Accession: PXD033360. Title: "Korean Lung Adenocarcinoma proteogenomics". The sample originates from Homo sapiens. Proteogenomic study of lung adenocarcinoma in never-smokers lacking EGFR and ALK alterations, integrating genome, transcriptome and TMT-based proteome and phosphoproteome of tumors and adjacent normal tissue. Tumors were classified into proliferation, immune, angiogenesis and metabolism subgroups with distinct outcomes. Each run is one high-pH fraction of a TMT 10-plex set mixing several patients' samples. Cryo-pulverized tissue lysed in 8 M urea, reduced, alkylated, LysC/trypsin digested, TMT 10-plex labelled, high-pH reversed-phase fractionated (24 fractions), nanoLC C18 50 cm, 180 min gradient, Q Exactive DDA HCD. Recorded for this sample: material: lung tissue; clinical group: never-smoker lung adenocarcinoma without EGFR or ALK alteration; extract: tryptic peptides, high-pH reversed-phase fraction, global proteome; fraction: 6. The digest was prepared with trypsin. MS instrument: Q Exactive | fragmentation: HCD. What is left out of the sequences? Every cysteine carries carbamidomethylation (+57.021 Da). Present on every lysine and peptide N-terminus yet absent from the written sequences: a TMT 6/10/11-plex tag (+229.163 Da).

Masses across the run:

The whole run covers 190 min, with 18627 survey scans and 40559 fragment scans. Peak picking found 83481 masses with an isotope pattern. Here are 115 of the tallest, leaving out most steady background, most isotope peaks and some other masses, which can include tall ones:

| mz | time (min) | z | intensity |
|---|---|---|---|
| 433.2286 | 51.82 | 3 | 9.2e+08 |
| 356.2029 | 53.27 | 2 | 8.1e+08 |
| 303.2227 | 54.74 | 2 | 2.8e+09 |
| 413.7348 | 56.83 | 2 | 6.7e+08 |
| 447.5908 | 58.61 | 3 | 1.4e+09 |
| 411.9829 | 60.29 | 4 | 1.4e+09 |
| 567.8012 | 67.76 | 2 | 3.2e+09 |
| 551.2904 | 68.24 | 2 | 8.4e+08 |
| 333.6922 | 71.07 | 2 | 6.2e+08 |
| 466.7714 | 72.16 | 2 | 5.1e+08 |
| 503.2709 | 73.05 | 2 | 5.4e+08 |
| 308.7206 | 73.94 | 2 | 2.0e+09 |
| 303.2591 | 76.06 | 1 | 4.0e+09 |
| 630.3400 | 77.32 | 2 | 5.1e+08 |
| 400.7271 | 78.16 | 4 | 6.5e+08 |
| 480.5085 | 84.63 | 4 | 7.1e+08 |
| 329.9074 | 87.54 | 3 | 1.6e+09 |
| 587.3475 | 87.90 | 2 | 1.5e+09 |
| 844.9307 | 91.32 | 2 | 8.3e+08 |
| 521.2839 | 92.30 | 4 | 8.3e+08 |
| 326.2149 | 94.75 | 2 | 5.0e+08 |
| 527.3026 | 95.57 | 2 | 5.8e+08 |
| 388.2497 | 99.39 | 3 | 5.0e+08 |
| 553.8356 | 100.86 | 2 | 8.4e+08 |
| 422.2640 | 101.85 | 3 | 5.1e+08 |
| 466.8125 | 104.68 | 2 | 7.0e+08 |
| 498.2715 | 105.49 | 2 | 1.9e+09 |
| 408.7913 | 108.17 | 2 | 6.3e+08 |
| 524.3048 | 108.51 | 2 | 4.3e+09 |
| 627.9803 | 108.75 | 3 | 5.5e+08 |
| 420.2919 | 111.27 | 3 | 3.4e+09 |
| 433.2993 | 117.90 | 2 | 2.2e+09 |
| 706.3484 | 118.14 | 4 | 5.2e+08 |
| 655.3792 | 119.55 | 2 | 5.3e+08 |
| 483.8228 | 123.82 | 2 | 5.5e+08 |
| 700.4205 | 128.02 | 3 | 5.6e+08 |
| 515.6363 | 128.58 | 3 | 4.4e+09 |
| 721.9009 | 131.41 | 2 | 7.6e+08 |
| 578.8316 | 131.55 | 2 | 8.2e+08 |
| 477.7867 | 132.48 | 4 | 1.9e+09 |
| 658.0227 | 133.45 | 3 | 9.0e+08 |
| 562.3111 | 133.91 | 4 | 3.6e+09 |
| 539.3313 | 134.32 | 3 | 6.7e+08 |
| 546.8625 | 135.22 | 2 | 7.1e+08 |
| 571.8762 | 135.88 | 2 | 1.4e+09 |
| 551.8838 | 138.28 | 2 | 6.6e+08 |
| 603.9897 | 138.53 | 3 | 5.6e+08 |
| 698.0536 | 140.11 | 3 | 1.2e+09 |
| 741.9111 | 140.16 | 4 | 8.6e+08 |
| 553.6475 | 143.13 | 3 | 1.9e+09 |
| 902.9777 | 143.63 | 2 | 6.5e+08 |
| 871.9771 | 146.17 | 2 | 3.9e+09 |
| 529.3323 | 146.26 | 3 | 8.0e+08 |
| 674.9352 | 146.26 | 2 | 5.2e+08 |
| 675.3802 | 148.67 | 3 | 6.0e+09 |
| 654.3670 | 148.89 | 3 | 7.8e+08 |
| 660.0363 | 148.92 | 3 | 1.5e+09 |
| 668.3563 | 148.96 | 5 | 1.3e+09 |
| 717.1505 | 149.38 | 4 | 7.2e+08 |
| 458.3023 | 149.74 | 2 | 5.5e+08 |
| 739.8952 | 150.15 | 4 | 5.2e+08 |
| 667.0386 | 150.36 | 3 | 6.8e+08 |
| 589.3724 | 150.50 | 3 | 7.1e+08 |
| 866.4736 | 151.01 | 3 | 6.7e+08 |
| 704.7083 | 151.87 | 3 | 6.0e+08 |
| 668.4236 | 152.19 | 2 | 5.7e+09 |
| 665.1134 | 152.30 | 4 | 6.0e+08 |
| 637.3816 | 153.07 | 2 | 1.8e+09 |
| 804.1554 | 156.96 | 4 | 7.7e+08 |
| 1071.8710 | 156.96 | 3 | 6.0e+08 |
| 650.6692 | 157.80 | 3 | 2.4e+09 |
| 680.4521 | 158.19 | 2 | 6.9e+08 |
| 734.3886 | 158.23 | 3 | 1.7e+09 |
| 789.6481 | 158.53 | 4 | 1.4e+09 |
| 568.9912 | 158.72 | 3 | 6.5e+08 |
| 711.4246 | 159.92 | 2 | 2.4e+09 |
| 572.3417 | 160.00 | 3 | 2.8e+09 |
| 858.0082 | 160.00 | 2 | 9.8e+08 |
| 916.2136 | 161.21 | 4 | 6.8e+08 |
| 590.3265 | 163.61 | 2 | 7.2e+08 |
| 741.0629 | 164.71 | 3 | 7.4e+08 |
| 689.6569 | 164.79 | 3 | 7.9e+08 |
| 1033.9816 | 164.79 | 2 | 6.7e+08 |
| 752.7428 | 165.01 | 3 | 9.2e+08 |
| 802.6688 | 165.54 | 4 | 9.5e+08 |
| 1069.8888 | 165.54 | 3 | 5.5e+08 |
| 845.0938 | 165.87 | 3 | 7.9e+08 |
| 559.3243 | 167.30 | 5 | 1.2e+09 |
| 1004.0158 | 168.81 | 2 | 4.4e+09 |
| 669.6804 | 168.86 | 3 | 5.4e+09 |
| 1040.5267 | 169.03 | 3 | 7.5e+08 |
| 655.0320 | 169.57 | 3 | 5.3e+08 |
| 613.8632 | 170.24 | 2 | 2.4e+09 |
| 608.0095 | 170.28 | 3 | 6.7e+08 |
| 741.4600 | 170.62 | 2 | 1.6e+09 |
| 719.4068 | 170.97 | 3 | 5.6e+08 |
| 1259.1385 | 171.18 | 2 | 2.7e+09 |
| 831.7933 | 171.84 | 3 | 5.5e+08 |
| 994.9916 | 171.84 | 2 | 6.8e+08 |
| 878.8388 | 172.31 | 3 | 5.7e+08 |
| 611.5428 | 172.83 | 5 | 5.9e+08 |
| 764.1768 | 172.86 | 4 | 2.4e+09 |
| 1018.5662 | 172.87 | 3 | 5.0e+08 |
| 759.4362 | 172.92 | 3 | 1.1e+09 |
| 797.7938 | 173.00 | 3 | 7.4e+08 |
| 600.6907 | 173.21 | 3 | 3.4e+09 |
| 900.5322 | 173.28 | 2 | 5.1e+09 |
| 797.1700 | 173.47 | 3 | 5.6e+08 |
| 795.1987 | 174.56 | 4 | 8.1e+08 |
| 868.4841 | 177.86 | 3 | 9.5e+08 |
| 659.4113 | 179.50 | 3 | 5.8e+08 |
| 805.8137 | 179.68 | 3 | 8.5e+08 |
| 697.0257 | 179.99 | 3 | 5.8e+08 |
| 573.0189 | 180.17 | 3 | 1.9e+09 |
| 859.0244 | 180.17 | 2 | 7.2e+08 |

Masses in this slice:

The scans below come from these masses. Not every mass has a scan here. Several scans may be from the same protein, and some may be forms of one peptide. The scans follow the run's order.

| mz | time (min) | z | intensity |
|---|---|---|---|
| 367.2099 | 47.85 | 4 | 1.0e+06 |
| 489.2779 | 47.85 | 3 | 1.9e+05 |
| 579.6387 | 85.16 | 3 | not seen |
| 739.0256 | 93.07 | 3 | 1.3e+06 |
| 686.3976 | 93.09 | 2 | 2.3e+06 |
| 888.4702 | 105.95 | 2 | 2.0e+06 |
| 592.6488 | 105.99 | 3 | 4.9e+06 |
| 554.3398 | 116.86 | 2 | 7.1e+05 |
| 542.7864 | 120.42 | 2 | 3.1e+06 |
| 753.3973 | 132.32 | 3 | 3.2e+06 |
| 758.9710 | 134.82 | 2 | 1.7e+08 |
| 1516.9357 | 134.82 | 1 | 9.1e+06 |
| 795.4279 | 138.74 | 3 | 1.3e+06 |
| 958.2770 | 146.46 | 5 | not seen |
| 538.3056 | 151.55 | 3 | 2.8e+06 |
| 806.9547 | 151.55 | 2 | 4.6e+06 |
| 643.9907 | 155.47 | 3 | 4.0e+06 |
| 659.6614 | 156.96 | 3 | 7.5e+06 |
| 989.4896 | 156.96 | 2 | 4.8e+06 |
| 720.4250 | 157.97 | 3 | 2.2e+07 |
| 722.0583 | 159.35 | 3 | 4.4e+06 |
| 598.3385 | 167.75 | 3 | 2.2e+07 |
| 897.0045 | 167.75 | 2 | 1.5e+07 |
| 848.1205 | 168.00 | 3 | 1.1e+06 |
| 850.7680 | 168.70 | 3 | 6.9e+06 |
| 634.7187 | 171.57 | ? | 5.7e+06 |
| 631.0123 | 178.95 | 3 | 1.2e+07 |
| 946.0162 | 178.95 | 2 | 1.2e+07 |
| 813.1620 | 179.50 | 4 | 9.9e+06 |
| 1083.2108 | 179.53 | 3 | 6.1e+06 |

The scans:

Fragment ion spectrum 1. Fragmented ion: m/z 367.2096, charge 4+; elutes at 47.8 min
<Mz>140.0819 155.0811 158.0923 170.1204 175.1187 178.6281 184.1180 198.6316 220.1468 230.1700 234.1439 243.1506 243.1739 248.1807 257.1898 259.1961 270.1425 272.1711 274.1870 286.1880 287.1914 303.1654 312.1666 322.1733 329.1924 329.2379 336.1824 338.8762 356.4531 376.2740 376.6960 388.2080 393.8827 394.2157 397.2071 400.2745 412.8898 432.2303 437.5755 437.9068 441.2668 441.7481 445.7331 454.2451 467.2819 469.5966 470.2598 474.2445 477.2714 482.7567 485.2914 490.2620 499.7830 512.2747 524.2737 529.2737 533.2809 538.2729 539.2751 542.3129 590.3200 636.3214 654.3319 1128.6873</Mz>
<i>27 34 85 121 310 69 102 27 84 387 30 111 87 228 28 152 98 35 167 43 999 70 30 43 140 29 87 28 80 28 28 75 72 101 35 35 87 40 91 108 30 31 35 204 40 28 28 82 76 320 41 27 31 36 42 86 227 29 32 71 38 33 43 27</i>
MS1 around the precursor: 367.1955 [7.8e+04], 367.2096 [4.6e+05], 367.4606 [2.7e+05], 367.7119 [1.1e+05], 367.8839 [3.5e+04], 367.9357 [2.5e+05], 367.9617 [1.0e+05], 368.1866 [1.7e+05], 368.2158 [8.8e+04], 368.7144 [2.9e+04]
Best hit: GPTGPRGERGPR
Assignment confidence: confident
Fragment assignments:
mz,ion
155.08,int(GP)
158.09,y1-NH3
175.12,y1
230.17,tag ion
243.15,y4^2
259.20,a1
272.17,y2
287.19,b1
312.17,y3-NH3
329.19,y3
336.18,y6^2
393.88,y11^3
394.22,y11^3 iso1
454.25,y8-NH3^2
467.28,b3-H2O
482.76,b8-NH3^2
485.29,b3
533.28,y10-NH3^2
542.31,b4
590.32,y11^2
654.33,y6-NH3

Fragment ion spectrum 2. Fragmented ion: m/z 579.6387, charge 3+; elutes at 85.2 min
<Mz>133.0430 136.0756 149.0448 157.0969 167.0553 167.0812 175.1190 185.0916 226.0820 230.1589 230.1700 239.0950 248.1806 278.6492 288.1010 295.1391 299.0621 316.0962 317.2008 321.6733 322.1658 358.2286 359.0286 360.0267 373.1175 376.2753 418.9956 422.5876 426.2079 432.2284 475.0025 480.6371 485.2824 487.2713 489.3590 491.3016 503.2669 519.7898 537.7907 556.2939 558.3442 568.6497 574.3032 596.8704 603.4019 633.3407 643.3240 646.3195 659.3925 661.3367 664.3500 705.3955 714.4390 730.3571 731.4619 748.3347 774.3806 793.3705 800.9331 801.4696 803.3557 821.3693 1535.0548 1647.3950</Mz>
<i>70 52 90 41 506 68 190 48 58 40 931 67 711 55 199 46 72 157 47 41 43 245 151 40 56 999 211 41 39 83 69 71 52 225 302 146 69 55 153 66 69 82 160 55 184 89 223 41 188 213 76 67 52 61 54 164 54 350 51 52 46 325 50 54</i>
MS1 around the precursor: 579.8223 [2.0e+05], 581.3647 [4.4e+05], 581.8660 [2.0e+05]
Best hit: QESSCPSQNLK selected as M+1
Assignment confidence: confident
Fragment assignments:
mz,ion
133.04,immonium C(cam)
230.17,tag ion
358.23,b1
376.28,y1
487.27,b2
489.36,y2
556.29,b3-H2O
574.30,b3
603.40,y3
633.34,a4
643.32,b4-H2O
661.34,b4
714.44,y4-NH3
731.46,y4
793.37,a5
801.47,y5-NH3
803.36,b5-H2O
821.37,b5

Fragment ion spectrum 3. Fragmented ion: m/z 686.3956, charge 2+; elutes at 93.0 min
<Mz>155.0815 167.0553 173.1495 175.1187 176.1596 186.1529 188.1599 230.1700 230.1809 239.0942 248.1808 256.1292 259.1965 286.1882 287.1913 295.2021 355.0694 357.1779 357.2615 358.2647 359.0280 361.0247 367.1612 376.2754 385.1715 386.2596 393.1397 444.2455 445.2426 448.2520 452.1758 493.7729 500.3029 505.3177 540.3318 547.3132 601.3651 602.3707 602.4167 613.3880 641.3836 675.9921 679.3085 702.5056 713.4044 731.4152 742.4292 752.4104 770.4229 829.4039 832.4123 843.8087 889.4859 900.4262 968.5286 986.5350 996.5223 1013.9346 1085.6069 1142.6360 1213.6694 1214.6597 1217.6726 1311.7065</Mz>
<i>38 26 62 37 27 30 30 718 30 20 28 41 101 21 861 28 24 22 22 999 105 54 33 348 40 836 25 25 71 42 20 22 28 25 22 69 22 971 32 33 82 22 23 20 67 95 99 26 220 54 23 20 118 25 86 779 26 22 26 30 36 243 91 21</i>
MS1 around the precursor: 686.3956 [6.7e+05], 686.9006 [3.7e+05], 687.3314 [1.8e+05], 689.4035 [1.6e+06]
Best hit: GVPGTEPEK
Assignment confidence: confident
Fragment assignments:
mz,ion
155.08,int(PG)
230.17,tag ion
256.13,int(PGT)
259.20,a1
287.19,b1
358.26,a2
376.28,y1
385.17,int(PGTE)
386.26,b2
445.24,y6^2
493.77,y7^2
505.32,y2
540.33,b4
602.37,y3
613.39,a5
641.38,b5
713.40,y4-H2O
731.42,y4
742.43,a6
752.41,b6-H2O
770.42,b6
889.49,y6
968.53,y7-H2O
986.54,y7
996.52,b8
1085.61,y8

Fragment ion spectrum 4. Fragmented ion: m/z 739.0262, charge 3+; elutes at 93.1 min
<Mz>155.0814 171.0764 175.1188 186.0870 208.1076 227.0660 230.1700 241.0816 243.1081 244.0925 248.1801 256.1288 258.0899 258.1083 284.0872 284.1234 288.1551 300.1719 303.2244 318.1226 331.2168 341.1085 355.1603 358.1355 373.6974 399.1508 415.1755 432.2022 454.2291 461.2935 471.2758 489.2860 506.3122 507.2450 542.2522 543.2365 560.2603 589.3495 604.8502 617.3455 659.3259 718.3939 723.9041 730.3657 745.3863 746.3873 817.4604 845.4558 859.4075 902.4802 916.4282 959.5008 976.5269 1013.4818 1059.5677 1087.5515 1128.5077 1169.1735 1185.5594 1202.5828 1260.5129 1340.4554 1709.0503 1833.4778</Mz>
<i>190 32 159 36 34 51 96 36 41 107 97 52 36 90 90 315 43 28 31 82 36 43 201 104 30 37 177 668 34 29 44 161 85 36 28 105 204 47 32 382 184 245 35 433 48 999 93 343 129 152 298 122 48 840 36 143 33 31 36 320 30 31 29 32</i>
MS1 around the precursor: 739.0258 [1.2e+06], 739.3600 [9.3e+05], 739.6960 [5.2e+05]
Best hit: TGTQEVGGQDPGEAVQPCR
Assignment confidence: confident
Fragment assignments:
mz,ion
155.08,int(PG)
175.12,y1
186.09,int(GQ)
230.17,tag ion
243.11,int(GGQ)
244.09,int(QD)
258.09,int(PC)
258.11,int(QE)
284.12,int(PGE)
303.22,a1
318.12,y2-NH3
331.22,b1
355.16,int(PGEA)
358.14,int(GGQD)
399.15,int(DPGE)
415.18,y3-NH3
432.20,y3
454.23,int(PGEAV)
461.29,a3
471.28,b3-H2O
489.29,b3
507.25,y9^2
542.25,y4-H2O
543.24,y4-NH3
560.26,y4
589.35,a4
617.35,b4
659.33,y5
718.39,a5
730.37,y6
746.39,b5
817.46,a6
845.46,b6
859.41,y7
902.48,b7
916.43,y8
959.50,b8
1013.48,y9
1059.57,a9
1087.55,b9
1128.51,y10
1185.56,b10-NH3
1202.58,b10

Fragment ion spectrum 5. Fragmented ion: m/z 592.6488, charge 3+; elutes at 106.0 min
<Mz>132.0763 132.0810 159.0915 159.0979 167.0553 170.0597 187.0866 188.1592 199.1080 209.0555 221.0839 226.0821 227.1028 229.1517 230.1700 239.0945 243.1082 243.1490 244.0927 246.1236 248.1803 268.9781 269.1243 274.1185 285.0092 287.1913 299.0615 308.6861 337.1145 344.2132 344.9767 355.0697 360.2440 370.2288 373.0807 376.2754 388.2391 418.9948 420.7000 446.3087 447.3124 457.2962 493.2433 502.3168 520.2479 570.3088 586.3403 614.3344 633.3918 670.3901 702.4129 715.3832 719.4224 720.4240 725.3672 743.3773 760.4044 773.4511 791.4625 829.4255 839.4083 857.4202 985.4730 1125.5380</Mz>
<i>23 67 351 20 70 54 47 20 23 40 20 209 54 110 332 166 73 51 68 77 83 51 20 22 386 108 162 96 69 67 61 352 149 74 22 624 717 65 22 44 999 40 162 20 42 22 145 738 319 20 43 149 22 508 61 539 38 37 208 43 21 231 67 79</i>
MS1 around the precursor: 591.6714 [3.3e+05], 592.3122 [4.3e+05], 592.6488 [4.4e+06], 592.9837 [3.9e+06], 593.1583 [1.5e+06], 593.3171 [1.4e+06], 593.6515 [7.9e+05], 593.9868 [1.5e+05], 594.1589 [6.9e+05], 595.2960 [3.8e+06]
Best hit: GTPEENQASWAK
Assignment confidence: confident
Fragment assignments:
mz,ion
159.09,immonium W
199.11,int(TP)
226.08,int(EN-H2O)
227.10,int(PE)
230.17,tag ion
243.11,int(NQ)
244.09,int(EN)
246.12,int(SW-CO)
274.12,int(SW)
287.19,b1
308.69,y3-NH3^2
360.24,a2
370.23,b2-H2O
376.28,y1
388.24,b2
447.31,y2
457.30,a3
586.34,a4
614.33,b4
633.39,y3
702.41,y4-H2O
715.38,a5
720.42,y4
725.37,b5-H2O
743.38,b5
773.45,y5-H2O
791.46,y5
829.43,a6
839.41,b6-H2O
857.42,b6
985.47,b7
1125.54,b9-H2O

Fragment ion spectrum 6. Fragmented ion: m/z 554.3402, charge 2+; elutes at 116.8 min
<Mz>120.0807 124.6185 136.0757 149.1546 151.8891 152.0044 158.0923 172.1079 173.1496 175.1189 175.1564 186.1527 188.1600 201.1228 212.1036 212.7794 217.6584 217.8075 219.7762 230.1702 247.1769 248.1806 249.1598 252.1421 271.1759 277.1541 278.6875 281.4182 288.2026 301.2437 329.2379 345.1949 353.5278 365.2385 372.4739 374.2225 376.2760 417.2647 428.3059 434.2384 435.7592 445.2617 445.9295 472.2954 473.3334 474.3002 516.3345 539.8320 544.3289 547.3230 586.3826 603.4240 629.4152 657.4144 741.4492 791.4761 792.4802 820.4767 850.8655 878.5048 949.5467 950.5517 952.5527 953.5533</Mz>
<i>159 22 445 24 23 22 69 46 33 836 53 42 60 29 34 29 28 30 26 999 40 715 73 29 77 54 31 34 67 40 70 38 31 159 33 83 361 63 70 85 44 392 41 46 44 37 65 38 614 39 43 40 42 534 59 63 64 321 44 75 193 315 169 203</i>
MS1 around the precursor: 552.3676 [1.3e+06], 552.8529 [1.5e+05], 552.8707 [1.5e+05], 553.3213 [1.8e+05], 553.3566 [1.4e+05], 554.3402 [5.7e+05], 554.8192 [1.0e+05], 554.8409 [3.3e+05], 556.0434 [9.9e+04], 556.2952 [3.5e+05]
Best hit: SGAVLYIR
Assignment confidence: confident
Fragment assignments:
mz,ion
136.08,immonium Y
158.09,y1-NH3
175.12,y1
230.17,tag ion
249.16,int(LY-CO)
271.18,y2-NH3
277.15,int(LY)
288.20,y2
374.22,b2
417.26,a3
434.24,y3-NH3
445.26,b3
516.33,a4
544.33,b4
547.32,y4-NH3
629.42,a5
657.41,b5
791.48,y7
792.48,a6
820.48,b6

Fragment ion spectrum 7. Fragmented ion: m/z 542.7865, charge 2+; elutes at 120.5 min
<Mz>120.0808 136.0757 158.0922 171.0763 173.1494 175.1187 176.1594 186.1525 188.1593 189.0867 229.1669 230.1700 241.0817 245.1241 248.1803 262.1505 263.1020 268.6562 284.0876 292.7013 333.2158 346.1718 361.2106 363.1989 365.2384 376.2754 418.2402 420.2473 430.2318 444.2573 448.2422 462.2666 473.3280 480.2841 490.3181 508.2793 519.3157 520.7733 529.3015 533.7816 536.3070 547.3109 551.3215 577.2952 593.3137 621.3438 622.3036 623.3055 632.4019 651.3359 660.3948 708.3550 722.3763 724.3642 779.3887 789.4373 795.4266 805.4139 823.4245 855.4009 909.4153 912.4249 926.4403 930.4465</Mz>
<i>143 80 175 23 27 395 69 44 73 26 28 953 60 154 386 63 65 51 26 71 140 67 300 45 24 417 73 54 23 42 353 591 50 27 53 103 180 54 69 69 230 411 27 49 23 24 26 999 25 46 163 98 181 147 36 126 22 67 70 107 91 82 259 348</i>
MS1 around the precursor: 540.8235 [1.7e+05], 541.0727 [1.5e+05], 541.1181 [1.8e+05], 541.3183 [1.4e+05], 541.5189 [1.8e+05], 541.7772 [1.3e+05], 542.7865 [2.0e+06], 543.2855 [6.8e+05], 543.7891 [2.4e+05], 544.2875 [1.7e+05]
Best hit: MFDVTSR
Assignment confidence: confident
Fragment assignments:
mz,ion
120.08,immonium F
158.09,y1-NH3
171.08,int(TS-H2O)
175.12,y1
189.09,int(TS)
230.17,tag ion
245.12,y2-NH3
262.15,y2
263.10,int(FD)
333.22,a1
346.17,y3-NH3
361.21,b1
363.20,y3
444.26,y4-H2O
462.27,y4
480.28,a2
508.28,b2
533.78,precursor-H2O^2
577.30,y5
623.31,b3
722.38,b4
724.36,y6
795.43,a5
805.41,b5-H2O
823.42,b5

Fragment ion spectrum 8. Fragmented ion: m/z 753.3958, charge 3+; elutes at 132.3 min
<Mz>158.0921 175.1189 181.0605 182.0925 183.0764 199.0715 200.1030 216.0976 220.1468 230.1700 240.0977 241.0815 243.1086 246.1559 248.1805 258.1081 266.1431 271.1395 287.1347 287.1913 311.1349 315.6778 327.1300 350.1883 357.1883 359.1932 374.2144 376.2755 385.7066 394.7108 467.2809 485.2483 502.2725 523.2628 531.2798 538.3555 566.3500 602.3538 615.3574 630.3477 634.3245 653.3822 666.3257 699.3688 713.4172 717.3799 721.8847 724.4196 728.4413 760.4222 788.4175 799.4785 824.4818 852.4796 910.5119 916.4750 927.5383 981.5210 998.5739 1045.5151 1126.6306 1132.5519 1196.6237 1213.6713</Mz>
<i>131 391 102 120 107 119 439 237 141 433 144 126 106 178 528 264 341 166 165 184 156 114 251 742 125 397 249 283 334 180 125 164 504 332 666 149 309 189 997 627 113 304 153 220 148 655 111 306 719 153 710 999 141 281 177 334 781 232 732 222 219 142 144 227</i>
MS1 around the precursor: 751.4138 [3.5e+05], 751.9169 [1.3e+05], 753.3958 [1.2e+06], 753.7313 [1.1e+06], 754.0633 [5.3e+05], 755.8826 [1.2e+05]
Best hit: GPM[Oxidation]VSAQESQAQAILQQAR
Assignment confidence: confident
Fragment assignments:
mz,ion
158.09,y1-NH3
175.12,y1
200.10,int(AQ)
216.10,int(SQ)
230.17,tag ion
240.10,int(QE-H2O)
246.16,y2
258.11,int(QE)
271.14,int(AQA)
287.13,int(SAQ)
287.19,b1
357.19,y3-NH3
374.21,y3
467.28,b3-CH4SO
485.25,y4-NH3
502.27,y4
531.28,b3
566.35,b4-CH4SO
602.35,a4
615.36,y5
630.35,b4
653.38,b5-CH4SO
699.37,b5-H2O
717.38,b5
724.42,b6-CH4SO
728.44,y6
760.42,a6
788.42,b6
799.48,y7
852.48,b7-CH4SO
910.51,y8-NH3
916.48,b7
927.54,y8
981.52,b8-CH4SO
998.57,y9
1045.52,b8
1126.63,y10
1132.55,b9
1213.67,y11

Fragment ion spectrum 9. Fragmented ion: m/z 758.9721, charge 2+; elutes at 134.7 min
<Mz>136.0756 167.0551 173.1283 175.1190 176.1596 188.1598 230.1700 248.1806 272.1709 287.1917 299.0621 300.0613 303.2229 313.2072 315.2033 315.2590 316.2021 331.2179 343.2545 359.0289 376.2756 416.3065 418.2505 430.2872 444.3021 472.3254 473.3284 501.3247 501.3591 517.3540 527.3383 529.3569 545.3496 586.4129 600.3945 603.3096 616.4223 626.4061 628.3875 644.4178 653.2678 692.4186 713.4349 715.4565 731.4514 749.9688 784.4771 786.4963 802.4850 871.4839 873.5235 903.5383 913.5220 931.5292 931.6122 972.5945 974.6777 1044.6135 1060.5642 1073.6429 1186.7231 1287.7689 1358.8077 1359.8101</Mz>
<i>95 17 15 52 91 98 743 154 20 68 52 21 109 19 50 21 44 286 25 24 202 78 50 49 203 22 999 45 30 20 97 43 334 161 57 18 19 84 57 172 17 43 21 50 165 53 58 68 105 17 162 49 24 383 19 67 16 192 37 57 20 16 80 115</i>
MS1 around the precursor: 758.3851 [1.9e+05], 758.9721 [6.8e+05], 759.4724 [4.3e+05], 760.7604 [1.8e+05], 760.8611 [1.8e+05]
Best hit: TITVSAELPK
Assignment confidence: fairly confident
Close rivals: TVATLSILGTRR, doubtful
Fragment assignments for the leading candidate:
mz,ion
230.17,tag ion
303.22,a1
331.22,b1
376.28,y1
416.31,a2
444.30,b2
473.33,y2
517.35,a3
527.34,b3-H2O
545.35,b3
586.41,y3
616.42,a4
626.41,b4-H2O
644.42,b4
713.43,b5-H2O
715.46,y4
731.45,b5
749.97,precursor-H2O^2
784.48,b6-H2O
786.50,y5
802.49,b6
873.52,y6
903.54,a7
913.52,b7-H2O
931.53,b7
972.59,y7
1044.61,b8
1073.64,y8
1186.72,y9

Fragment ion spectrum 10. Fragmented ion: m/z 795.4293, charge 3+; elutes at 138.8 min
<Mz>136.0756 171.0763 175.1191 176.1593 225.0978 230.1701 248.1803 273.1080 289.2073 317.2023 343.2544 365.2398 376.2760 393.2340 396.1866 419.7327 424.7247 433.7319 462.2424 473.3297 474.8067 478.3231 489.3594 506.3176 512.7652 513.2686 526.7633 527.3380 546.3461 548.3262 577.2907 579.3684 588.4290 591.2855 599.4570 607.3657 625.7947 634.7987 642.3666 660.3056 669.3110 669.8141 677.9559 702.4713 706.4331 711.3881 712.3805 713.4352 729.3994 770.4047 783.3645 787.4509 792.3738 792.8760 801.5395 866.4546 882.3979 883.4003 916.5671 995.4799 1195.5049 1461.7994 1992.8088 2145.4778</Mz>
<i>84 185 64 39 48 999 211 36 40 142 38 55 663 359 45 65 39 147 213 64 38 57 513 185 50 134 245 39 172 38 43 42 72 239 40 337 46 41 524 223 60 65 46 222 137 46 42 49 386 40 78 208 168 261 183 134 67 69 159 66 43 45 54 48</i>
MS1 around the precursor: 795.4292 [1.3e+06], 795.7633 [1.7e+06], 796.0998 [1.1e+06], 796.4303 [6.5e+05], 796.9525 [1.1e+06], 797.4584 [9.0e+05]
Best hit: SPLDSHGEESSLDVNVLK
Assignment confidence: confident
Fragment assignments:
mz,ion
225.10,int(SH)
230.17,tag ion
289.21,a1
317.20,b1
376.28,y1
424.72,b6-H2O^2
433.73,b6^2
462.24,b7^2
489.36,y2
526.76,b8^2
527.34,b3
588.43,y3
591.29,b9^2
625.79,b10-H2O^2
634.80,b10^2
642.37,b4
669.31,b11-H2O^2
669.81,b11-H2O^2 iso1
702.47,y4
711.39,b5-H2O
729.40,b5
783.36,b13-H2O^2
792.37,b13^2
792.88,b13^2 iso1
801.54,y5
866.45,b6
916.57,y6
1461.80,y11

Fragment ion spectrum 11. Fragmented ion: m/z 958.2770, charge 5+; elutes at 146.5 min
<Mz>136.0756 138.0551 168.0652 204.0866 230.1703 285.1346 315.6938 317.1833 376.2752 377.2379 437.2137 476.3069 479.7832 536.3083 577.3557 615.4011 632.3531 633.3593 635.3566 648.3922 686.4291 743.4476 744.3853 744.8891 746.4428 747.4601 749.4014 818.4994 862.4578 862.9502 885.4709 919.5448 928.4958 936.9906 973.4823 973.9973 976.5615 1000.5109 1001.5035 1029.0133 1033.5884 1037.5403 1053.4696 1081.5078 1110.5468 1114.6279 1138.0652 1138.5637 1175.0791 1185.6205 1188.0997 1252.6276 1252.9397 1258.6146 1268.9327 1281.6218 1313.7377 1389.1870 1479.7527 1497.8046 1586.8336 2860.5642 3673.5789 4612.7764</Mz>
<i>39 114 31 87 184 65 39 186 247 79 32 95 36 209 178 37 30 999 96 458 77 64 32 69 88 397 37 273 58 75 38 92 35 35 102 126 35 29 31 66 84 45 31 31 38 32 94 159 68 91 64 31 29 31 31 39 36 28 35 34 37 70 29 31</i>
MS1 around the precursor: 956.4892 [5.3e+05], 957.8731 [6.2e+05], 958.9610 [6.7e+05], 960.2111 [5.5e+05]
Best hit: FVTAVATGGPDNQVHFEGYQVSNQCM[Oxidation]ALVRDECLLPCK selected as M+2
Assignment confidence: leaning
Close rivals: FVTAVATGGPDNQVHFEGYQ[Deamidated]VSNQCM[Oxidation]ALVRDECLLPCK selected as M+1, doubtful; FVTAVATGGPDNQVHFEGYQVSN[Deamidated]QCM[Oxidation]ALVRDECLLPCK selected as M+1, doubtful
Fragment assignments for the leading candidate:
mz,ion
136.08,immonium Y
230.17,tag ion
285.13,int(HF)
317.18,y3^2
376.28,y1
377.24,b1
476.31,b2
536.31,y2
577.36,b3
633.36,y3
648.39,b4
746.44,y4
747.46,b5
818.50,b6
862.46,b15^2
919.54,b7
976.56,b8
1000.51,b17^2
1029.01,b18^2
1033.59,b9
1110.55,b19^2
1258.61,b22-H2O^2
1586.83,b14

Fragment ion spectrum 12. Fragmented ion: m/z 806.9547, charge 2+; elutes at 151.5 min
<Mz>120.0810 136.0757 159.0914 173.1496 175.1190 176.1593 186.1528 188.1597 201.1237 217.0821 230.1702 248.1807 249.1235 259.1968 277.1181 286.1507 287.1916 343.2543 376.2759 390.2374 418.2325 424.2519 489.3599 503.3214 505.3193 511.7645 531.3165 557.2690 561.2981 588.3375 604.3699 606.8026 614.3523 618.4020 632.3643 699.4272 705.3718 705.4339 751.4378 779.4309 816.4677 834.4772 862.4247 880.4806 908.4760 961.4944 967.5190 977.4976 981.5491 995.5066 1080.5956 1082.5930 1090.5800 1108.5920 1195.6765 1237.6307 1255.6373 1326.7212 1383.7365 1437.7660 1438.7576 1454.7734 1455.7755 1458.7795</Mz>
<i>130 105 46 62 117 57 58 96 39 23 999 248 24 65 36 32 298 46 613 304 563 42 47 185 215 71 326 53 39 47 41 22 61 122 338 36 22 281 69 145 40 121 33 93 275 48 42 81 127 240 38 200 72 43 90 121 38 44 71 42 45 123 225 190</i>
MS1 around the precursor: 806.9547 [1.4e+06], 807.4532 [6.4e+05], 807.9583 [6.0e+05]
Best hit: GMITFESIEK
Assignment confidence: confident
Fragment assignments:
mz,ion
120.08,immonium F
201.12,int(SI)
217.08,int(ES)
230.17,tag ion
249.12,int(TF)
259.20,a1
277.12,int(FE)
287.19,b1
376.28,y1
390.24,a2
418.23,b2
503.32,a3
505.32,y2
531.32,b3
604.37,a4
614.35,b4-H2O
618.40,y3
632.36,b4
705.43,y4
751.44,a5
779.43,b5
816.47,y5-H2O
834.48,y5
880.48,a6
908.48,b6
967.52,a7
977.50,b7-H2O
981.55,y6
995.51,b7
1080.60,a8
1082.59,y7
1090.58,b8-H2O
1108.59,b8
1195.68,y8
1237.63,b9
1326.72,y9

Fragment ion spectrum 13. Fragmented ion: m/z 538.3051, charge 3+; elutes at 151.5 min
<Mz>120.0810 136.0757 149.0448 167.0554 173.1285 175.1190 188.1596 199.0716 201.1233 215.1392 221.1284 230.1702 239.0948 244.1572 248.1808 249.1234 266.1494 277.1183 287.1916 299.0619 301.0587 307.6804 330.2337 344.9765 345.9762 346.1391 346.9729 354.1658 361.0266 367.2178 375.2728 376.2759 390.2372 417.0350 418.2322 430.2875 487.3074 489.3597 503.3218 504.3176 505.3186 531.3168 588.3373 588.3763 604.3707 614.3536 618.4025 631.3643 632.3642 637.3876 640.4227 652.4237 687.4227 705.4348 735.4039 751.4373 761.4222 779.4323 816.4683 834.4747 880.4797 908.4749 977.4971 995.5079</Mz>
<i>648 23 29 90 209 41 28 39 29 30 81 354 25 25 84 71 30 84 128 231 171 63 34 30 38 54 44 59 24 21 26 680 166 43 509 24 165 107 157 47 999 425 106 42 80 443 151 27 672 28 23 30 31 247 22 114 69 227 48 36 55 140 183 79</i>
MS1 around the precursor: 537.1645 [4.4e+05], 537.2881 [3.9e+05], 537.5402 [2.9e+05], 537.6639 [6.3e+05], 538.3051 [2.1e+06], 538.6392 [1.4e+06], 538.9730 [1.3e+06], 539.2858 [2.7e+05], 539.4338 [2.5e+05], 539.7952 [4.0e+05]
The same neutral mass as scan 12, at another charge and at about the same time. Recurring here: that scan's b5, b6, b7, y1, y2, y3, y4 and y5.
Best hit: GMITFESIEK
Assignment confidence: confident
Fragment assignments:
mz,ion
120.08,immonium F
173.13,int(SI-CO)
201.12,int(SI)
215.14,int(IT)
221.13,int(TF-CO)
230.17,tag ion
244.16,y2-H2O^2
249.12,int(TF)
277.12,int(FE)
287.19,b1
376.28,y1
390.24,a2
418.23,b2
487.31,y2-H2O
503.32,a3
505.32,y2
531.32,b3
604.37,a4
614.35,b4-H2O
618.40,y3
632.36,b4
687.42,y4-H2O
705.43,y4
751.44,a5
761.42,b5-H2O
779.43,b5
816.47,y5-H2O
834.47,y5
880.48,a6
908.47,b6
977.50,b7-H2O
995.51,b7

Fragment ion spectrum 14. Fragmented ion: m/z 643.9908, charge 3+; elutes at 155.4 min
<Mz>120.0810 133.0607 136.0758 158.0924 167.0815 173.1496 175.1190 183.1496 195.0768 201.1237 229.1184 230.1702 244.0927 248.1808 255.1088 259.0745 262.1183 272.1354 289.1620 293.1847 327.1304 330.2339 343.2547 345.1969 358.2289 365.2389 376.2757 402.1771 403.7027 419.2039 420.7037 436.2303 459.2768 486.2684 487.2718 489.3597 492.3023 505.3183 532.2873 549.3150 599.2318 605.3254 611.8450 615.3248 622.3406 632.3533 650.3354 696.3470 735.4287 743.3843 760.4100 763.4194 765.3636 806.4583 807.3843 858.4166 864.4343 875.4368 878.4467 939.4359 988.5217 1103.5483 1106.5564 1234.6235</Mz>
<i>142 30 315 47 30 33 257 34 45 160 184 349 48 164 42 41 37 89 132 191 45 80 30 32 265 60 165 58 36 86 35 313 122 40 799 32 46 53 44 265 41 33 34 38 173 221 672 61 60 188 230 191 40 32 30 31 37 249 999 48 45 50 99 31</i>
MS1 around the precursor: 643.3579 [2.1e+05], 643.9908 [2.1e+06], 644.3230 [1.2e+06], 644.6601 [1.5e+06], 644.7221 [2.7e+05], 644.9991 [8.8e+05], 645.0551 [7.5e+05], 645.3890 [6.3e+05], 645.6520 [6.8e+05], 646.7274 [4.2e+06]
Best hit: QEYLDIDQM[Oxidation]IFNR
Assignment confidence: confident
Fragment assignments:
mz,ion
120.08,immonium F
136.08,immonium Y
158.09,y1-NH3
175.12,y1
201.12,int(LD-CO)
229.12,int(LD)
230.17,tag ion
244.09,int(DQ)
262.12,int(FN)
272.14,y2-NH3
289.16,y2
330.23,a1
358.23,b1
419.20,y3-NH3
436.23,y3
459.28,a2
487.27,b2
532.29,y4-NH3
549.32,y4
622.34,a3
632.35,y5-CH4SO
650.34,b3
696.35,y5
735.43,a4
760.41,y6-CH4SO
763.42,b4
807.38,y6-NH3
875.44,y7-CH4SO
878.45,b5
939.44,y7
988.52,y8-CH4SO
1103.55,y9-CH4SO
1106.56,b7
1234.62,b8

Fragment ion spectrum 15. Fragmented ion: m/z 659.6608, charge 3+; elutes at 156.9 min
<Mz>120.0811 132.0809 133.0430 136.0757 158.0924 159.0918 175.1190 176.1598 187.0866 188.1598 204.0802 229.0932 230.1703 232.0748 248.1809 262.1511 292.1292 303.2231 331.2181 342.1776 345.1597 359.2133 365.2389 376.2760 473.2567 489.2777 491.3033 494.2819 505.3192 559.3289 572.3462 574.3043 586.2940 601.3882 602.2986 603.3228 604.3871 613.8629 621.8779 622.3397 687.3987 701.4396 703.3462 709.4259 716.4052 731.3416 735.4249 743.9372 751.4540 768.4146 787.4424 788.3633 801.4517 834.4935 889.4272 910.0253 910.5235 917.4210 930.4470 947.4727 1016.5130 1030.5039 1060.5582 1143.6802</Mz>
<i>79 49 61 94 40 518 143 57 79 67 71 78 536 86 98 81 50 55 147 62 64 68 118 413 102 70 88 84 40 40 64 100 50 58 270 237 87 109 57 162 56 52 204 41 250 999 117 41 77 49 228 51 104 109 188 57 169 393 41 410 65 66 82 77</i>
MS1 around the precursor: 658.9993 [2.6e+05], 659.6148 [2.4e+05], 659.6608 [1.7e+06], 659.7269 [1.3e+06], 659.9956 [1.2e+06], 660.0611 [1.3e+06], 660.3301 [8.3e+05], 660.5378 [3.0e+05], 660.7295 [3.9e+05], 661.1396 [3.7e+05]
Best hit: ENEEWICAINNISR
Assignment confidence: confident
Fragment assignments:
mz,ion
133.04,immonium C(cam)
158.09,y1-NH3
159.09,immonium W
175.12,y1
204.08,int(CA-CO)
229.09,int(NN)
230.17,tag ion
232.07,int(CA)
262.15,y2
331.22,a1
342.18,int(INN)
345.16,int(ICA)
359.21,b1
473.26,b2
489.28,y4
574.30,a3
586.29,y5-NH3
602.30,b3
603.32,y5
703.35,a4
716.41,y6
731.34,b4
787.44,y7
889.43,a5
917.42,b5
930.45,y8-NH3
947.47,y8
1030.50,b6
1060.56,y9
Looks chimeric with: SIEVENDFLPVEK/3 at m/z 659.71, with y1 376.28, y2 505.32, b3 559.33, y3 604.39, y4 701.44, b7 1016.51

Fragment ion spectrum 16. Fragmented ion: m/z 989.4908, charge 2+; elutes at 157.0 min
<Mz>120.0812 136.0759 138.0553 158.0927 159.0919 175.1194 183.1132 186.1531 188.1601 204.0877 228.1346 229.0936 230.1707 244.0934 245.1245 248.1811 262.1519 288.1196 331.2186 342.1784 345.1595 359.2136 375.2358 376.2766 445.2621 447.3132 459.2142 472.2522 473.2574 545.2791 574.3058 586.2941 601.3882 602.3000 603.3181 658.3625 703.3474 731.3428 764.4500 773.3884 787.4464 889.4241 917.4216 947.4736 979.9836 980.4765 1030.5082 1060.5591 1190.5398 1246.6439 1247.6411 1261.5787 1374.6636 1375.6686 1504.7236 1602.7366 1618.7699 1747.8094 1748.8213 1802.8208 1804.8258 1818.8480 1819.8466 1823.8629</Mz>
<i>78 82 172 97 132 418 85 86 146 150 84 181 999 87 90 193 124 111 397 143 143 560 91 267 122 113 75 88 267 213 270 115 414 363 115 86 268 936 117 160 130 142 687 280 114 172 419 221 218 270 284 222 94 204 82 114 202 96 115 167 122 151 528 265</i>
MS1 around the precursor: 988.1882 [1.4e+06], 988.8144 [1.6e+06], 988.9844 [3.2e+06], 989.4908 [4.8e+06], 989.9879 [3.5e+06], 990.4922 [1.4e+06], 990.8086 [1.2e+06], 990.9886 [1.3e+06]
Best hit: ENEEWICAINNISR selected as M+1
Assignment confidence: confident
Fragment assignments:
mz,ion
158.09,y1-NH3
159.09,immonium W
175.12,y1
228.13,int(IN)
229.09,int(NN)
230.17,tag ion
244.09,int(NE)
245.12,y2-NH3
262.15,y2
331.22,a1
342.18,int(INN)
345.16,int(ICA)
359.21,b1
375.24,y3
445.26,a2
472.25,y4-NH3
473.26,b2
574.31,a3
586.29,y5-NH3
602.30,b3
603.32,y5
703.35,a4
731.34,b4
787.45,y7
889.42,a5
917.42,b5
947.47,y8
979.98,precursor-H2O^2
980.48,precursor-NH3^2
1030.51,b6
1060.56,y9
1190.54,b7
1246.64,y10
1247.64,y10 iso1
1261.58,b8
1374.66,b9
1375.67,b9 iso1
1504.72,y12
1602.74,b11
1618.77,y13

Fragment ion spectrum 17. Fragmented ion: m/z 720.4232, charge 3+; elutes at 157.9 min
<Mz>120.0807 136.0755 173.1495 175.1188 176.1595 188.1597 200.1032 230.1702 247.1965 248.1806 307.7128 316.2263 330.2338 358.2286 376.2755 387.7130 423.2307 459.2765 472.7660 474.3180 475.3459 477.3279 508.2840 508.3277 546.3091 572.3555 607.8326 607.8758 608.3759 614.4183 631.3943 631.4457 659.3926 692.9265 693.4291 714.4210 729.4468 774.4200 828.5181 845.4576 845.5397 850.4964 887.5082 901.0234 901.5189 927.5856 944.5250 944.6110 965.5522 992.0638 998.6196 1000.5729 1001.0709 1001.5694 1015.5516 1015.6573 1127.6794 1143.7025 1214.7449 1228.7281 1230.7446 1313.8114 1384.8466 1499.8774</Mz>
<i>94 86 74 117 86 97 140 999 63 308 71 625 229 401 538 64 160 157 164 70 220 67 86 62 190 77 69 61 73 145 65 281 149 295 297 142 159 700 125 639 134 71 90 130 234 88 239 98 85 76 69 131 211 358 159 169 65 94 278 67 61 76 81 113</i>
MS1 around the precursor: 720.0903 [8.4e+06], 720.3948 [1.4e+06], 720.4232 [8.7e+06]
Best hit: QTSLDAVAQAVVDRVK selected as M+1
Assignment confidence: confident
Fragment assignments:
mz,ion
200.10,int(AQ)
230.17,tag ion
307.71,y3-NH3^2
316.23,y3^2
330.23,a1
358.23,b1
376.28,y1
459.28,b2
475.35,y2
508.33,y7^2
546.31,b3
572.36,y8^2
607.88,y9^2
608.38,y9^2 iso1
614.42,y3-NH3
631.39,a4
631.45,y3
659.39,b4
692.93,y11^2
693.43,y11^2 iso1
714.42,precursor-NH3^3
729.45,y4-NH3
774.42,b5
828.52,y5-NH3
845.46,b6
845.54,y5
850.50,y14^2
901.02,y15^2
901.52,y15^2 iso1
927.59,y6-NH3
944.53,b7
944.61,y6
998.62,y7-NH3
1143.70,y8
1214.74,y9
1313.81,y10
1384.85,y11
1499.88,y12

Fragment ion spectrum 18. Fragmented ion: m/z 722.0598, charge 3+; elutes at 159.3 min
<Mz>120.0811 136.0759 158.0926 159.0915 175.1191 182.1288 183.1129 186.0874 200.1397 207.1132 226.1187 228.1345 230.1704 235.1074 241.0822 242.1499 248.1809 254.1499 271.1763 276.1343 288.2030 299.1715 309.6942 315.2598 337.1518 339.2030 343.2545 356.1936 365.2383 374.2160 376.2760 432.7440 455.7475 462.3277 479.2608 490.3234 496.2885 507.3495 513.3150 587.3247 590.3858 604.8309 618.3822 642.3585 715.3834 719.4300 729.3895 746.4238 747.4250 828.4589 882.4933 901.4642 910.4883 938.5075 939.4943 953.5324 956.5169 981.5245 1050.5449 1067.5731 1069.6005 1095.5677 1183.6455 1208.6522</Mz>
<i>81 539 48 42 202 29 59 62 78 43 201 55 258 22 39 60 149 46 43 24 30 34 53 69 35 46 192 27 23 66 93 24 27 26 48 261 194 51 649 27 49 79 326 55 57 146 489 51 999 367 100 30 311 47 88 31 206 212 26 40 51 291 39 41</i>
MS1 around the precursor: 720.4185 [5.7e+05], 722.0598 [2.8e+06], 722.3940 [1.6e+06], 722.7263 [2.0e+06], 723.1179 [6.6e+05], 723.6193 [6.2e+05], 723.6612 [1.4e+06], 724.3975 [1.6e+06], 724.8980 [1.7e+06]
Best hit: LFQEYANLQVSEPQIR
Assignment confidence: confident
Fragment assignments:
mz,ion
120.08,immonium F
136.08,immonium Y
158.09,y1-NH3
175.12,y1
186.09,int(AN)
200.14,int(NL-CO)
207.11,int(YA-CO)
226.12,int(PQ)
228.13,int(NL)
230.17,tag ion
235.11,int(YA)
242.15,int(LQ)
271.18,y2-NH3
276.13,int(FQ)
288.20,y2
299.17,int(ANL)
315.26,a1
339.20,int(PQI)
343.25,b1
356.19,y6-H2O^2
462.33,a2
490.32,b2
496.29,y4-NH3
513.32,y4
590.39,a3
618.38,b3
642.36,y5
719.43,a4
729.39,y6
747.43,b4
828.46,y7
882.49,a5
910.49,b5
938.51,y8-H2O
939.49,y8-NH3
953.53,a6
956.52,y8
981.52,b6
1067.57,a7
1069.60,y9
1095.57,b7
1183.65,y10
1208.65,b8

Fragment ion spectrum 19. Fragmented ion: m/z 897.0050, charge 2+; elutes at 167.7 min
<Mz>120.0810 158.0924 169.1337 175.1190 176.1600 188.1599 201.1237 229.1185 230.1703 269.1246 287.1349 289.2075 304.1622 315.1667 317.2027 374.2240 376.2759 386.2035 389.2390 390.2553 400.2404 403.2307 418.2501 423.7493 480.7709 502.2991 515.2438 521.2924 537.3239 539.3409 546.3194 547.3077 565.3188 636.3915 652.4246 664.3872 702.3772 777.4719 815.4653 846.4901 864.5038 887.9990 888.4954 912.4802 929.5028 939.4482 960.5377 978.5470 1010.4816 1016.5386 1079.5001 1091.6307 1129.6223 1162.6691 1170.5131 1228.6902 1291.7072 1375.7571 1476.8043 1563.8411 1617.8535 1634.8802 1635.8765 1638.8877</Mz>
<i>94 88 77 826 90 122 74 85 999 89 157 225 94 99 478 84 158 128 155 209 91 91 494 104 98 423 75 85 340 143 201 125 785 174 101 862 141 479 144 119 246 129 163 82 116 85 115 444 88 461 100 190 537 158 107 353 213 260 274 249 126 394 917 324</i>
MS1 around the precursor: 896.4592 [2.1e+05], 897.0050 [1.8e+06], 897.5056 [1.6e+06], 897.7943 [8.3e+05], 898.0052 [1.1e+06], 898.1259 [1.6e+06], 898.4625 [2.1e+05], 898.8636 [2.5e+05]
Best hit: STFVLSNLAEVVER
Assignment confidence: confident
Fragment assignments:
mz,ion
120.08,immonium F
158.09,y1-NH3
175.12,y1
201.12,int(LS)
229.12,int(EV)
230.17,tag ion
287.13,y2-NH3
289.21,a1
304.16,y2
315.17,int(LSN)
317.20,b1
386.20,y3-NH3
390.26,a2
400.24,b2-H2O
403.23,y3
418.25,b2
502.30,y4
537.32,a3
547.31,b3-H2O
565.32,b3
636.39,a4
664.39,b4
702.38,y6
777.47,b5
815.47,y7
846.49,b6-H2O
864.50,b6
888.00,precursor-H2O^2
888.50,precursor-NH3^2
912.48,y8-NH3
929.50,y8
960.54,b7-H2O
978.55,b7
1016.54,y9
1091.63,b8
1129.62,y10
1162.67,b9
1228.69,y11
1291.71,b10
1375.76,y12
1476.80,y13

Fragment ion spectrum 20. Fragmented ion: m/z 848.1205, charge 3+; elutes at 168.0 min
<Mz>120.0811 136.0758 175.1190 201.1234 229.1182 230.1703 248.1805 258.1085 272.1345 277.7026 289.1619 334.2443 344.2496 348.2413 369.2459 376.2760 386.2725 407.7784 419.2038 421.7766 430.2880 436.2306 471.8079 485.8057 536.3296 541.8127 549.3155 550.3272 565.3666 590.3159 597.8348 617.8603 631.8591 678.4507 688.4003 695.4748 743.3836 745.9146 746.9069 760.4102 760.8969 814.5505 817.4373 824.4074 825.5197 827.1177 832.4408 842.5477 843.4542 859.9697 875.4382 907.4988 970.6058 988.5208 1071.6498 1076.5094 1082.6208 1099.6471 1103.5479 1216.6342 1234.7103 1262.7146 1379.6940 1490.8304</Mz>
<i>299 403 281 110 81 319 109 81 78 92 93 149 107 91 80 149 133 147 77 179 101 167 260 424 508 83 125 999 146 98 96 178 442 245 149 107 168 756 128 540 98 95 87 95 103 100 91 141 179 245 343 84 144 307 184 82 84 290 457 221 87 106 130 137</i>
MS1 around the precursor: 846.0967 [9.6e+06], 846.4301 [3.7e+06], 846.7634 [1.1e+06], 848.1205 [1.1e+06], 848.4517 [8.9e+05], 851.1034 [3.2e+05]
Relative to scan 14, this peptide measures about 612.39 Da heavier. Recurring here: that scan's y1, y2, y3 and y4. Moved by the same mass: scan 14's b1 to 970.61 (b6 here), b2 to 1099.65 (b7 here), b3 to 1262.71 (b8 here), b5 to 1490.83 (b10 here).
Best hit: RPVLFQEYLDIDQM[Oxidation]IFNR
Assignment confidence: fairly confident
Fragment assignments:
mz,ion
120.08,immonium F
136.08,immonium Y
175.12,y1
201.12,int(LD-CO)
229.12,int(LD)
230.17,tag ion
258.11,int(QE)
272.13,y2-NH3
289.16,y2
348.24,b4^2
386.27,b1
419.20,y3-NH3
421.78,b5^2
436.23,y3
485.81,b6^2
541.81,b7-NH3^2
549.32,y4
550.33,b7^2
565.37,b3-NH3
631.86,b8^2
678.45,b4-NH3
688.40,b9^2
695.47,b4
745.91,b10^2
760.41,y6-CH4SO
814.55,a5
824.41,y6
825.52,b5-NH3
842.55,b5
859.97,b12^2
875.44,y7-CH4SO
970.61,b6
988.52,b14-H2O^2
1071.65,a7
1082.62,b7-NH3
1099.65,b7
1103.55,y9-CH4SO
1216.63,y10-CH4SO
1234.71,a8
1262.71,b8
1379.69,y11-CH4SO
1490.83,b10

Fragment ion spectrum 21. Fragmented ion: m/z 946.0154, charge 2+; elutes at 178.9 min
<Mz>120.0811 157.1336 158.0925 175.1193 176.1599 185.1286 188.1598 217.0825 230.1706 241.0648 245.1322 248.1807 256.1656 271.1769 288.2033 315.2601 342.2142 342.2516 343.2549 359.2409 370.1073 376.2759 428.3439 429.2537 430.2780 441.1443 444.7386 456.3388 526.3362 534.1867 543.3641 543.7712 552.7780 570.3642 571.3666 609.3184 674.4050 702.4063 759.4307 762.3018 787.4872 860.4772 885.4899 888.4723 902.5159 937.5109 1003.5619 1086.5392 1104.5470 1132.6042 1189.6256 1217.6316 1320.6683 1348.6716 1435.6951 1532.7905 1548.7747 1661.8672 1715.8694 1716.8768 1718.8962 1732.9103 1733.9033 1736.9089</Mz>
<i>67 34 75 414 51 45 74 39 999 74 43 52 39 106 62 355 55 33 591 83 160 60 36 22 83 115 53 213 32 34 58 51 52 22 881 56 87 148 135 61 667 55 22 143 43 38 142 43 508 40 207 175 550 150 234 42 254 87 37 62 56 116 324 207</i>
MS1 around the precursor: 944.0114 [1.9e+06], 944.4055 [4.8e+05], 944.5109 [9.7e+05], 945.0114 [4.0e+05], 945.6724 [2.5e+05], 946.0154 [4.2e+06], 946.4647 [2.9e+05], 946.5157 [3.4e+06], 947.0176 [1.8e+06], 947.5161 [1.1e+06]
Best hit: LLDMGETDLMLAALR
Assignment confidence: confident
Fragment assignments:
mz,ion
157.13,int(LA-CO)
158.09,y1-NH3
175.12,y1
185.13,int(LA)
217.08,int(TD)
230.17,tag ion
245.13,int(LM)
256.17,int(LAA)
271.18,y2-NH3
288.20,y2
315.26,a1
342.21,y3-NH3
343.25,b1
359.24,y3
428.34,a2
429.25,int(LMLA)
430.28,y4
456.34,b2
526.34,y5-NH3
543.36,y5
571.37,b3
674.41,y6
702.41,b4
759.43,b5
787.49,y7
860.48,a6
885.49,y8-NH3
888.47,b6
902.52,y8
937.51,precursor-NH3^2
1003.56,y9
1086.54,b8-H2O
1104.55,b8
1132.60,y10
1189.63,y11
1217.63,b9
1320.67,y12
1348.67,b10
1435.70,y13
1532.79,b12
1548.77,y14

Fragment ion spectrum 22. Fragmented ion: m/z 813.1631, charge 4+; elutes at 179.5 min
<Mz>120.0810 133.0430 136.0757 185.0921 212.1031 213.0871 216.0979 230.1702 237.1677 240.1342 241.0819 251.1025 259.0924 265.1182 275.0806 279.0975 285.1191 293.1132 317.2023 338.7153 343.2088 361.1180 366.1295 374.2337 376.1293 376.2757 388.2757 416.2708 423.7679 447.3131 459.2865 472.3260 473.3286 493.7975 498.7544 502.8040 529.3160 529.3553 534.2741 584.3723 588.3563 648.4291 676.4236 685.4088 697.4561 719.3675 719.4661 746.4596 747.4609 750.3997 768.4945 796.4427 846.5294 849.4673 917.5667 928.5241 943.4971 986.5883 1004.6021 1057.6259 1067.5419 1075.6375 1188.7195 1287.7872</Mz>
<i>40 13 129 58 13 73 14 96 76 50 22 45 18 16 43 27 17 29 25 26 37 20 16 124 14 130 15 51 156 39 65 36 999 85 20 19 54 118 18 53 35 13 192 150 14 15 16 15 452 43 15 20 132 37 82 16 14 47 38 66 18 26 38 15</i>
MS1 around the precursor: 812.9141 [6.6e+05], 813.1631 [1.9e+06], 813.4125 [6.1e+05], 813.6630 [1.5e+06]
Best hit: SVLFAVASALVNCTNSYDYEEPDPK selected as M+2
Assignment confidence: fairly confident
Fragment assignments:
mz,ion
120.08,immonium F
133.04,immonium C(cam)
136.08,immonium Y
185.09,int(PD-CO)
213.09,int(PD)
216.10,int(TN)
230.17,tag ion
237.17,y2^2
241.08,int(EE-H2O)
251.10,int(SY)
259.09,int(EE)
265.12,int(YE-CO)
275.08,int(NC)
279.10,int(YD)
293.11,int(YE)
317.20,b1
343.21,y4^2
366.13,int(SYD)
376.13,int(NCT)
376.28,y1
388.28,a2
416.27,b2
473.33,y2
529.36,b3
588.36,y3
648.43,a4
676.42,b4
685.41,y4
719.47,a5
747.46,b5
796.44,y5-H2O
846.53,b6
917.57,b7
943.50,y6
986.59,b8-H2O
1004.60,b8
1057.63,b9-H2O
1075.64,b9
1188.72,b10
1287.79,b11

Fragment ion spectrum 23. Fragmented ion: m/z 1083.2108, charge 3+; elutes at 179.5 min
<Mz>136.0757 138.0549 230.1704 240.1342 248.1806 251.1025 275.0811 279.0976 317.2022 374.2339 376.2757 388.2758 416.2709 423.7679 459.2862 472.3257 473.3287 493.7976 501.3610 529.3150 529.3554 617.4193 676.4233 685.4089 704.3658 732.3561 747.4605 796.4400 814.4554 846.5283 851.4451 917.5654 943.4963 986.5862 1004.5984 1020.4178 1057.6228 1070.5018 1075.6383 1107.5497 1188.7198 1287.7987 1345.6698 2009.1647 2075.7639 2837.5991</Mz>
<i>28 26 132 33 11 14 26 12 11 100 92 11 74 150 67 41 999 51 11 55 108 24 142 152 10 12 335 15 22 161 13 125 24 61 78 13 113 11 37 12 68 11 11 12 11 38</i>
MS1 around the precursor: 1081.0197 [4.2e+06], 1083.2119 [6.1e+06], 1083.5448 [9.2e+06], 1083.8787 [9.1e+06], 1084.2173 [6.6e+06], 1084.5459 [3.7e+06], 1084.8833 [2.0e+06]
Best hit: SVLFAVASALVNCTNSYDYEEPDPK
Assignment confidence: confident
Fragment assignments:
mz,ion
136.08,immonium Y
230.17,tag ion
251.10,int(SY)
275.08,int(NC)
279.10,int(YD)
317.20,b1
376.28,y1
388.28,a2
416.27,b2
473.33,y2
501.36,a3
529.36,b3
676.42,b4
685.41,y4
747.46,b5
796.44,y5-H2O
814.46,y5
846.53,b6
917.57,b7
943.50,y6
986.59,b8-H2O
1004.60,b8
1057.62,b9-H2O
1075.64,b9
1188.72,b10
1287.80,b11

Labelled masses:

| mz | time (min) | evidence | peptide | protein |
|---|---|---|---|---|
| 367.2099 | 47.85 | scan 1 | GPTGPRGERGPR | COL5A1 |
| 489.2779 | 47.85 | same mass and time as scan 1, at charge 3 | GPTGPRGERGPR | COL5A1 |
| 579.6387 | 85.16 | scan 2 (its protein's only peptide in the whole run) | QESSCPSQNLK selected as M+1 | APPL2 (rests on one peptide) |
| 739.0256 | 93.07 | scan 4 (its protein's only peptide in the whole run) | TGTQEVGGQDPGEAVQPCR | OGFR (rests on one peptide) |
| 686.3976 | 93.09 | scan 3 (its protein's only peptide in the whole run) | GVPGTEPEK | BLOC1S3 (rests on one peptide) |
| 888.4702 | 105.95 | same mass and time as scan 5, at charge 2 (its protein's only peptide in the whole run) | GTPEENQASWAK | JPT1 (rests on one peptide) |
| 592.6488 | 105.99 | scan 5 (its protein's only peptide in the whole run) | GTPEENQASWAK | JPT1 (rests on one peptide) |
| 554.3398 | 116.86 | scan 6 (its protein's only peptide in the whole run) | SGAVLYIR | MTG2 (rests on one peptide) |
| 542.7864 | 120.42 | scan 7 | MFDVTSR | RAN |
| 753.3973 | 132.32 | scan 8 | GPM[Oxidation]VSAQESQAQAILQQAR | COL5A1 |
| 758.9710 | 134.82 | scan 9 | TITVSAELPK | CEACAM5 |
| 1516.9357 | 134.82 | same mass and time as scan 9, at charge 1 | TITVSAELPK | CEACAM5 |
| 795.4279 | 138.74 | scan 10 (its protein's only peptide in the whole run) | SPLDSHGEESSLDVNVLK | GCC1 (rests on one peptide) |
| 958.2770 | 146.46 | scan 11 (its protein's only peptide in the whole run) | FVTAVATGGPDNQVHFEGYQVSNQCM[Oxidation]ALVRDECLLPCK selected as M+2 (uncertain) | NPLOC4 (rests on one peptide) |
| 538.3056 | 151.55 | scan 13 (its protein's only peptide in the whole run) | GMITFESIEK | PLGRKT (rests on one peptide) |
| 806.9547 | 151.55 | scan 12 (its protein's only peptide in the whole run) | GMITFESIEK | PLGRKT (rests on one peptide) |
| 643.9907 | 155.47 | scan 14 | QEYLDIDQM[Oxidation]IFNR | AOC3 |
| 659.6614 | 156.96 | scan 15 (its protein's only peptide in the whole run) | ENEEWICAINNISR | APPL2 (rests on one peptide) |
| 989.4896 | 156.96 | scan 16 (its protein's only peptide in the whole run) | ENEEWICAINNISR selected as M+1 | APPL2 (rests on one peptide) |
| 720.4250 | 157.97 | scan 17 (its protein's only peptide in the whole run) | QTSLDAVAQAVVDRVK selected as M+1 | TAB1 (rests on one peptide) |
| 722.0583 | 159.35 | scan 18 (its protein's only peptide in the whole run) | LFQEYANLQVSEPQIR | POGLUT2 (rests on one peptide) |
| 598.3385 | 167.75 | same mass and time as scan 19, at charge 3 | STFVLSNLAEVVER | FBXO22 |
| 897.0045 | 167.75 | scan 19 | STFVLSNLAEVVER | FBXO22 |
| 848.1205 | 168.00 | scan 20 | RPVLFQEYLDIDQM[Oxidation]IFNR | AOC3 |
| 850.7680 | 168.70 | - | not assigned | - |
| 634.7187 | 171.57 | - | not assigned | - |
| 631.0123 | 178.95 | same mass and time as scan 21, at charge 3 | LLDMGETDLMLAALR | UNC45A |
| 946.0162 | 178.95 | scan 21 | LLDMGETDLMLAALR | UNC45A |
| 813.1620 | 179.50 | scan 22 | SVLFAVASALVNCTNSYDYEEPDPK selected as M+2 | UNC45A |
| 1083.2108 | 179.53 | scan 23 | SVLFAVASALVNCTNSYDYEEPDPK | UNC45A |

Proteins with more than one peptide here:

- Scans 1 and 8: 2 peptides of Collagen alpha-1(V) chain (COL5A1, P20908). These scans cover residues 536-554 and 913-924 of its 1838 residues.
- Scans 2, 15 and 16: 2 peptides of DCC-interacting protein 13-beta (APPL2, Q8NEU8). These scans cover residues 362-375 and 408-418 of its 664 residues.
- Scans 14 and 20: 2 peptides of Amine oxidase [copper-containing] 3 (AOC3, Q16853). These scans cover residues 169-186 of its 763 residues.
- Scans 21, 22 and 23: 2 peptides of Protein unc-45 homolog A (UNC45A, Q9H3U1). These scans cover residues 203-217 and 584-608 of its 944 residues.